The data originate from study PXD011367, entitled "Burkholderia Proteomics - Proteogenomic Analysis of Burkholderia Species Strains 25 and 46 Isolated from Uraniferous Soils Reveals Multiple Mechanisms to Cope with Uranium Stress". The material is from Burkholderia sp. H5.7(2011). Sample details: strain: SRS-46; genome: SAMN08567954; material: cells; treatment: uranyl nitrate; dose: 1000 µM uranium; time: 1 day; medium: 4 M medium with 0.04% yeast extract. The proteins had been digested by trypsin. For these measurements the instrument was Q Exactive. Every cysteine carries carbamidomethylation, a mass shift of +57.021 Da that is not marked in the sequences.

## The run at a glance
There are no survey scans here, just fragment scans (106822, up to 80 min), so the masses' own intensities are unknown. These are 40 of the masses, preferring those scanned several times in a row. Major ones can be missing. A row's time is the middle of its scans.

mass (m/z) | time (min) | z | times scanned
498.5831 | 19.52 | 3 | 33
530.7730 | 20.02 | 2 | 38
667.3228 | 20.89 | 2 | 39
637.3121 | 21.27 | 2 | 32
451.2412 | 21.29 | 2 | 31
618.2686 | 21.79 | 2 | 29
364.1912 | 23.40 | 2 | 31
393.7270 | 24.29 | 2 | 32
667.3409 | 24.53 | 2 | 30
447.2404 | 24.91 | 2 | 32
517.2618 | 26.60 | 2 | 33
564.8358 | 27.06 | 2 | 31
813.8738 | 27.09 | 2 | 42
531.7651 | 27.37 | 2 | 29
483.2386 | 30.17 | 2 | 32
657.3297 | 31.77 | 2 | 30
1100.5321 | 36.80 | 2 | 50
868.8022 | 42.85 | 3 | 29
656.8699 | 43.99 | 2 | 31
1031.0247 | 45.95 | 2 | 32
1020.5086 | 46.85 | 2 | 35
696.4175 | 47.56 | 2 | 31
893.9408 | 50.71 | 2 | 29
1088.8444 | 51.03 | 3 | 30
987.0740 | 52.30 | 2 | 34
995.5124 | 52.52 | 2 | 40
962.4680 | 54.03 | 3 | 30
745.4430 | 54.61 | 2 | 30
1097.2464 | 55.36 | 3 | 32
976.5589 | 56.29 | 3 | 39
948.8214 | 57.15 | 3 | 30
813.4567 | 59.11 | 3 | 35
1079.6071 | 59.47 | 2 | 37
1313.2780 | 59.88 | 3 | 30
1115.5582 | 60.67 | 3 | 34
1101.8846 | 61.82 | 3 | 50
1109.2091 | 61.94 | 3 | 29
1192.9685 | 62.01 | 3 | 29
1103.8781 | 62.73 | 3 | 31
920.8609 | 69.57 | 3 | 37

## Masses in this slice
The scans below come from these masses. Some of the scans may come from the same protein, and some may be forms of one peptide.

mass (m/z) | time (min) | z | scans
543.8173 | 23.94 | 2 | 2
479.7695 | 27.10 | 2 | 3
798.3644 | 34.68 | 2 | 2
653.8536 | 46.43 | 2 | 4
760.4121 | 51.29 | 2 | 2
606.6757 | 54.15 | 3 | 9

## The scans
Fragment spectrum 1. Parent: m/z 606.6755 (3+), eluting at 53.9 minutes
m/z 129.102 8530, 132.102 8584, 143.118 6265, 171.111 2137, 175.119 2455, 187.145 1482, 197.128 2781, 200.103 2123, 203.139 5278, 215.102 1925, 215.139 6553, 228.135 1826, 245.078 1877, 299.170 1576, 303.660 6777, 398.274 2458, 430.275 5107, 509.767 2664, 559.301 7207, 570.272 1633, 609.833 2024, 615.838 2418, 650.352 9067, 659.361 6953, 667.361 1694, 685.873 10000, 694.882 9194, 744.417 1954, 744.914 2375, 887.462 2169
Shortlist:
- GIKVPGHVDDVLSAVQAL | near certain, 99%
From: a variant or close relative of thioredoxin-dependent peroxiredoxin (BW685_05025, A0A118HUF7, Burkholderia ubonensis)
Peak labels:
685.87: b14-H2O^2+
694.88: b14^2+
650.35: b13-H2O^2+
132.10: y1
559.30: b11^2+
659.36: b13^2+
143.12: a2
203.14: y2
430.28: y4
197.13: internal VP
509.77: b10^2+
398.27: b4
615.84: b12^2+
744.91: b15^2+ iso1
171.11: b2
200.10: internal QA
744.42: b15^2+
215.10: internal VD
228.14: internal VQ
299.17: internal AVQ

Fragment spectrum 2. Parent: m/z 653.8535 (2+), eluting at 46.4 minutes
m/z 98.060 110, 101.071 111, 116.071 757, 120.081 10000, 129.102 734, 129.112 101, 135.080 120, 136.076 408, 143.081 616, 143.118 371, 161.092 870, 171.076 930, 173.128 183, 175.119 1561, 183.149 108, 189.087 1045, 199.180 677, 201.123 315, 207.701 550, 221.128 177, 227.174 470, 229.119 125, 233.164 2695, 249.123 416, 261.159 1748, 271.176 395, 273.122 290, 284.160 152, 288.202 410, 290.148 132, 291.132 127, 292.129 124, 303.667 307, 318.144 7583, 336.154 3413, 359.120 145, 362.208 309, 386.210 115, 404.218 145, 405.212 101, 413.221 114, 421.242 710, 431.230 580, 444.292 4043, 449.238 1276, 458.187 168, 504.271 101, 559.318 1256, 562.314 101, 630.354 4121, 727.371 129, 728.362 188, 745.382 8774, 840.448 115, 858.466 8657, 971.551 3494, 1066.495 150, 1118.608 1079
Shortlist:
- STFLIDADGVLR | near certain, 99%
From: thioredoxin-dependent peroxiredoxin (BW685_05025, A0A118HUF7, Burkholderia ubonensis)
Peak labels:
120.08: imm(F)
745.38: y7
858.47: y8
318.14: b3-H2O
630.35: y6
444.29: y4
971.55: y9
336.15: b3
233.16: internal FL-CO
261.16: internal FL
175.12: y1
449.24: b4
559.32: y5
1118.61: y10
189.09: b2
171.08: b2-H2O
161.09: a2
421.24: a4
199.18: internal LI-CO
431.23: b4-H2O
227.17: internal LI
249.12: internal TF
288.20: y2
271.18: y2-NH3
201.12: internal ID-CO
362.21: internal TFL
728.36: y7-NH3
221.13: internal TF-CO
359.12: internal DADG
727.37: y7-H2O
229.12: internal ID
840.45: y8-H2O
129.11: imm(R)

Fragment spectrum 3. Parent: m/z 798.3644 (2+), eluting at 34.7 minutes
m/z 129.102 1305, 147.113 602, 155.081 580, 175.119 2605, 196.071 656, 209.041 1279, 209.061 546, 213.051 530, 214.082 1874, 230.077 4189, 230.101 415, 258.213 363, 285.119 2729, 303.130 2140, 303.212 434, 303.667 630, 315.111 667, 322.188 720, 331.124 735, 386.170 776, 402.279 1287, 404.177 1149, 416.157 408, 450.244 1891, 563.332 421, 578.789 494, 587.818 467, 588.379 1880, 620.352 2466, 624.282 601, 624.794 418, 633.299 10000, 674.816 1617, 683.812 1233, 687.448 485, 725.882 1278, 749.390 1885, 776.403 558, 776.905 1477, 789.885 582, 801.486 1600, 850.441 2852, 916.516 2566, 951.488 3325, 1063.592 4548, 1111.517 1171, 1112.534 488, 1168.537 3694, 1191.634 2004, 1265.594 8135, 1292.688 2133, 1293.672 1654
Shortlist:
- DNTPGCTTEGLQFR | near certain, 99%
From: thioredoxin-dependent peroxiredoxin (BW685_05025, A0A118HUF7, Burkholderia ubonensis)
Peak labels:
633.30: y11^2+
1265.59: y11
230.08: b2
1168.54: y10
951.49: y8
850.44: y7
175.12: y1
620.35: y5
303.13: a3
450.24: y3
749.39: y6
674.82: y12-H2O^2+
1111.52: y9
331.12: b3
322.19: y2
315.11: internal PGC
155.08: internal PG
213.05: b2-NH3
563.33: y4
624.79: y11-NH3^2+
416.16: internal TPGC

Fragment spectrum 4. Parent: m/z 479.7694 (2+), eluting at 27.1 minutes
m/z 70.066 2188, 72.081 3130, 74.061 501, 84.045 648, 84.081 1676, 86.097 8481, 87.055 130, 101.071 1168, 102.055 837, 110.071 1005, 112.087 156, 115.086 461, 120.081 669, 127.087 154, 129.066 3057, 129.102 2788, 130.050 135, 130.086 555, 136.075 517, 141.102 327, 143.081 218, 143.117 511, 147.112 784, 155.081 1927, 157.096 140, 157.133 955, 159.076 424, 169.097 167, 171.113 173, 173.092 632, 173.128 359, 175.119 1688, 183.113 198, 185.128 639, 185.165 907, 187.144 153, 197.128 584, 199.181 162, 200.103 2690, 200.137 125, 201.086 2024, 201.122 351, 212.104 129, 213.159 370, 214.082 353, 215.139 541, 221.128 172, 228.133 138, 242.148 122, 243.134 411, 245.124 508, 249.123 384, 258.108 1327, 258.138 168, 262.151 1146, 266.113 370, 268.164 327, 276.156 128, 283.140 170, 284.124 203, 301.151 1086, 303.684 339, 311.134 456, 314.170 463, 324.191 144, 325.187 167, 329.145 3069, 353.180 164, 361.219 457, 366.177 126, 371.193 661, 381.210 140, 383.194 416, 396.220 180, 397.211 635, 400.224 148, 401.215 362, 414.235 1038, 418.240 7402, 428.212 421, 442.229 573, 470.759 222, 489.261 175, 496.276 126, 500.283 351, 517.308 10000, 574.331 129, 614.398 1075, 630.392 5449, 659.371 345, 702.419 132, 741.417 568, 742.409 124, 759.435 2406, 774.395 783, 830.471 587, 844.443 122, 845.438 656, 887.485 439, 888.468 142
Shortlist:
- AGAEIVGVSR | near certain, 99%
From: thioredoxin-dependent peroxiredoxin (BW685_05025, A0A118HUF7, Burkholderia ubonensis)
Peak labels:
517.31: y5
86.10: imm(L/I)
418.24: y4
630.39: y6
72.08: imm(V)
329.15: b4
129.07: b2
129.10: internal VG-CO
200.10: b3
759.44: y7
201.09: internal AE
175.12: y1
258.11: internal GAE
101.07: a2
262.15: y2
301.15: a4
414.24: a5
185.17: internal IV-CO
102.06: imm(E)
371.19: internal GAEI
84.05: imm(E-H2O)
173.09: internal AE-CO
830.47: y8
442.23: b5
741.42: y7-H2O
215.14: internal EI-CO
245.12: y2-NH3
314.17: internal AEI
361.22: y3
311.13: b4-H2O
887.49: y9
243.13: internal EI
213.16: internal IV
401.22: y4-NH3
500.28: y5-NH3
470.76: precursor-H2O^2+
112.09: imm(R-NH3)
157.10: internal VG
742.41: y7-NH3

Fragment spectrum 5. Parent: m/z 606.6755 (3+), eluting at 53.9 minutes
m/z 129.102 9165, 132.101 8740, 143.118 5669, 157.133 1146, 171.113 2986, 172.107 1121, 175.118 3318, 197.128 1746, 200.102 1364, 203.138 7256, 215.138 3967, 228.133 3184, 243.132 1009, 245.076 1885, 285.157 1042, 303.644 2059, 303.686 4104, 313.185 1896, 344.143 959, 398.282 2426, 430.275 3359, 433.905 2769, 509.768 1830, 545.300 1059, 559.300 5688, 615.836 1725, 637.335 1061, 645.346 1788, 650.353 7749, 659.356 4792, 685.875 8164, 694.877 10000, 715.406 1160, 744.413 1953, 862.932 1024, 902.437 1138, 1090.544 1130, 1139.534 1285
Same precursor as scan 1 and at about the same time. Recurring here: that scan's b10^2+, b11^2+, b12^2+, b13^2+, b14^2+, b15^2+, y1 and y2.
Shortlist:
- GIKVPGHVDDVLSAVQAL | near certain, 99%
From: a variant or close relative of thioredoxin-dependent peroxiredoxin (BW685_05025, A0A118HUF7, Burkholderia ubonensis)
Peak labels:
694.88: b14^2+
132.10: y1
685.88: b14-H2O^2+
650.35: b13-H2O^2+
203.14: y2
559.30: b11^2+
143.12: a2
659.36: b13^2+
228.13: internal VQ
171.11: b2
744.41: b15^2+
313.19: y3-H2O
509.77: b10^2+
197.13: internal VP
615.84: b12^2+
200.10: internal QA
172.11: internal QA-CO

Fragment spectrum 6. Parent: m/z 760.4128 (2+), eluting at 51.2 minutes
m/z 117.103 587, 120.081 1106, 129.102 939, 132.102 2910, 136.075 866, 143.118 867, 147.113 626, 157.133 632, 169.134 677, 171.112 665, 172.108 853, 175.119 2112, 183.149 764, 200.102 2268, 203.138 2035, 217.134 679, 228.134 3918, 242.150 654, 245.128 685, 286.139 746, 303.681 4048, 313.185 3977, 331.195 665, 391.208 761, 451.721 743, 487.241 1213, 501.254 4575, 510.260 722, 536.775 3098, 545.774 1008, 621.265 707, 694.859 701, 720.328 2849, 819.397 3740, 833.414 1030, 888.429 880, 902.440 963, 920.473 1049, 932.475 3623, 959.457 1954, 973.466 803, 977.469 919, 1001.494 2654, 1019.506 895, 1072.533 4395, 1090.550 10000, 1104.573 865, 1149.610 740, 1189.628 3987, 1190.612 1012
Relative to scan 1, the neutral mass is about 298.19 Da lighter. Shared peaks include scan 1's y1 and y2. Shifted by that mass, divided by the ion's charge: that scan's b13^2+ to 510.26 (b10^2+ here), b14^2+ to 545.77 (b11^2+ here).
Shortlist:
- VPGHVDDVLSAVQAL | near certain, 99%
From: a variant or close relative of thioredoxin-dependent peroxiredoxin (BW685_05025, A0A118HUF7, Burkholderia ubonensis)
Peak labels:
1090.55: b11
501.25: b10-H2O^2+
1072.53: b11-H2O
313.19: y3-H2O
228.13: internal VQ
819.40: b8
932.48: b9
536.78: b11-H2O^2+
132.10: y1
720.33: b7
1001.49: b10-H2O
200.10: internal QA
203.14: y2
545.77: b11^2+
1019.51: b10
143.12: internal AV-CO
172.11: internal QA-CO
391.21: b4
510.26: b10^2+
621.27: internal PGHVDD
694.86: b14^2+
169.13: a2
171.11: internal AV
331.20: y3

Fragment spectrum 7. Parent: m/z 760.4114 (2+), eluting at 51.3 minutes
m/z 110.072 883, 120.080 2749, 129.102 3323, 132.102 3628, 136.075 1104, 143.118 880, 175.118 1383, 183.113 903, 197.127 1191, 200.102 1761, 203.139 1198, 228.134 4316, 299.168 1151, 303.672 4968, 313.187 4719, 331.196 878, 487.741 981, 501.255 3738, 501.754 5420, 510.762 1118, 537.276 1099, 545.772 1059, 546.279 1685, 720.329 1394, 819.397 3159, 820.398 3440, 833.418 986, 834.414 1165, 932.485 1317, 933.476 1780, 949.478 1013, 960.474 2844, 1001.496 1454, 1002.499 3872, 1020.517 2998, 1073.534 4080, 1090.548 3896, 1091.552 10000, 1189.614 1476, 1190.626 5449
Same precursor as scan 6 and at about the same time. Shared peaks include scan 6's b7, b8, b9, b11, b11^2+, y1, y2 and y3.
Shortlist:
- VPGHVDDVLSAVQAL | near certain, 99%
From: a variant or close relative of thioredoxin-dependent peroxiredoxin (BW685_05025, A0A118HUF7, Burkholderia ubonensis)
Peak labels:
313.19: y3-H2O
1090.55: b11
501.26: b10-H2O^2+
132.10: y1
819.40: b8
1189.61: b12
1001.50: b10-H2O
720.33: b7
932.49: b9
203.14: y2
197.13: b2
299.17: internal AVQ
545.77: b11^2+
110.07: imm(H)
331.20: y3

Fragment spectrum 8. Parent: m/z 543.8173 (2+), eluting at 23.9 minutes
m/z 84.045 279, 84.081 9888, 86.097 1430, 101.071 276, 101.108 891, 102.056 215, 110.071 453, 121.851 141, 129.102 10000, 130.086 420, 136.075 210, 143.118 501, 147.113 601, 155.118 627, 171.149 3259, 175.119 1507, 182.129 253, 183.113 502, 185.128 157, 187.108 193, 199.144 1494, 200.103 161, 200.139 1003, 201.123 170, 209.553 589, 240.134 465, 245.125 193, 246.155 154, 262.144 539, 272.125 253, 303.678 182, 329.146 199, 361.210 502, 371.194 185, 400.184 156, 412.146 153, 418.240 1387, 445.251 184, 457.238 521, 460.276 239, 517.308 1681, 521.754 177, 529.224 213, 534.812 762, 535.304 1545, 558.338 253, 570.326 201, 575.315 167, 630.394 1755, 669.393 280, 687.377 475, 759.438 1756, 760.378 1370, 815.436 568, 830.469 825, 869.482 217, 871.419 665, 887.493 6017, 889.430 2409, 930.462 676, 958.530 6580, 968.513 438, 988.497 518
Compared with scan 4, the neutral mass is about 128.10 Da heavier. Recurring here: scan 4's y1, y4, y5, y6, y7, y8 and y9. Moved by the same mass: that scan's b4 to 457.24 (b5 here), b5 to 570.33 (b6 here).
Shortlist:
- KAGAEIVGVSR | near certain, 99%
From: thioredoxin-dependent peroxiredoxin (BW685_05025, A0A118HUF7, Burkholderia ubonensis)
Peak labels:
84.08: imm(K-NH3)
958.53: y10
887.49: y9
759.44: y7
630.39: y6
517.31: y5
535.30: precursor-NH3^2+
175.12: y1
86.10: imm(L/I)
418.24: y4
200.14: b2
101.11: a1
830.47: y8
534.81: precursor-H2O^2+
457.24: b5
183.11: b2-NH3
240.13: b3-NH3
669.39: b7
84.05: imm(E-H2O)
182.13: b2-H2O
869.48: y9-H2O
102.06: imm(E)
570.33: b6
329.15: internal AGAE
245.13: y2-NH3
187.11: internal VS
371.19: internal GAEI
200.10: internal AGA
Looks chimeric with: VVEGQDVVDK (2+), giving y1 147.11, b2 199.14, y3 361.21, y4 460.28, y7 760.38, y8 889.43, y9 988.50

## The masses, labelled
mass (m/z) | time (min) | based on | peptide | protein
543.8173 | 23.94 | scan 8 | KAGAEIVGVSR | thioredoxin-dependent peroxiredoxin (A0A118HUF7)
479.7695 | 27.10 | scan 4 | AGAEIVGVSR | thioredoxin-dependent peroxiredoxin (A0A118HUF7)
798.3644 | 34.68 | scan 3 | DNTPGCTTEGLQFR | thioredoxin-dependent peroxiredoxin (A0A118HUF7)
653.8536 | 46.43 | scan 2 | STFLIDADGVLR | thioredoxin-dependent peroxiredoxin (A0A118HUF7)
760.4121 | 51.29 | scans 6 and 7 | VPGHVDDVLSAVQAL | a variant or close relative of thioredoxin-dependent peroxiredoxin (A0A118HUF7)
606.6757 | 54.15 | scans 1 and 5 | GIKVPGHVDDVLSAVQAL | a variant or close relative of thioredoxin-dependent peroxiredoxin (A0A118HUF7)

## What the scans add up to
- Scans 1, 2, 3, 4, 5, 6, 7 and 8: 6 peptides of thioredoxin-dependent peroxiredoxin (BW685_05025, A0A118HUF7, Burkholderia ubonensis) or of its close relatives.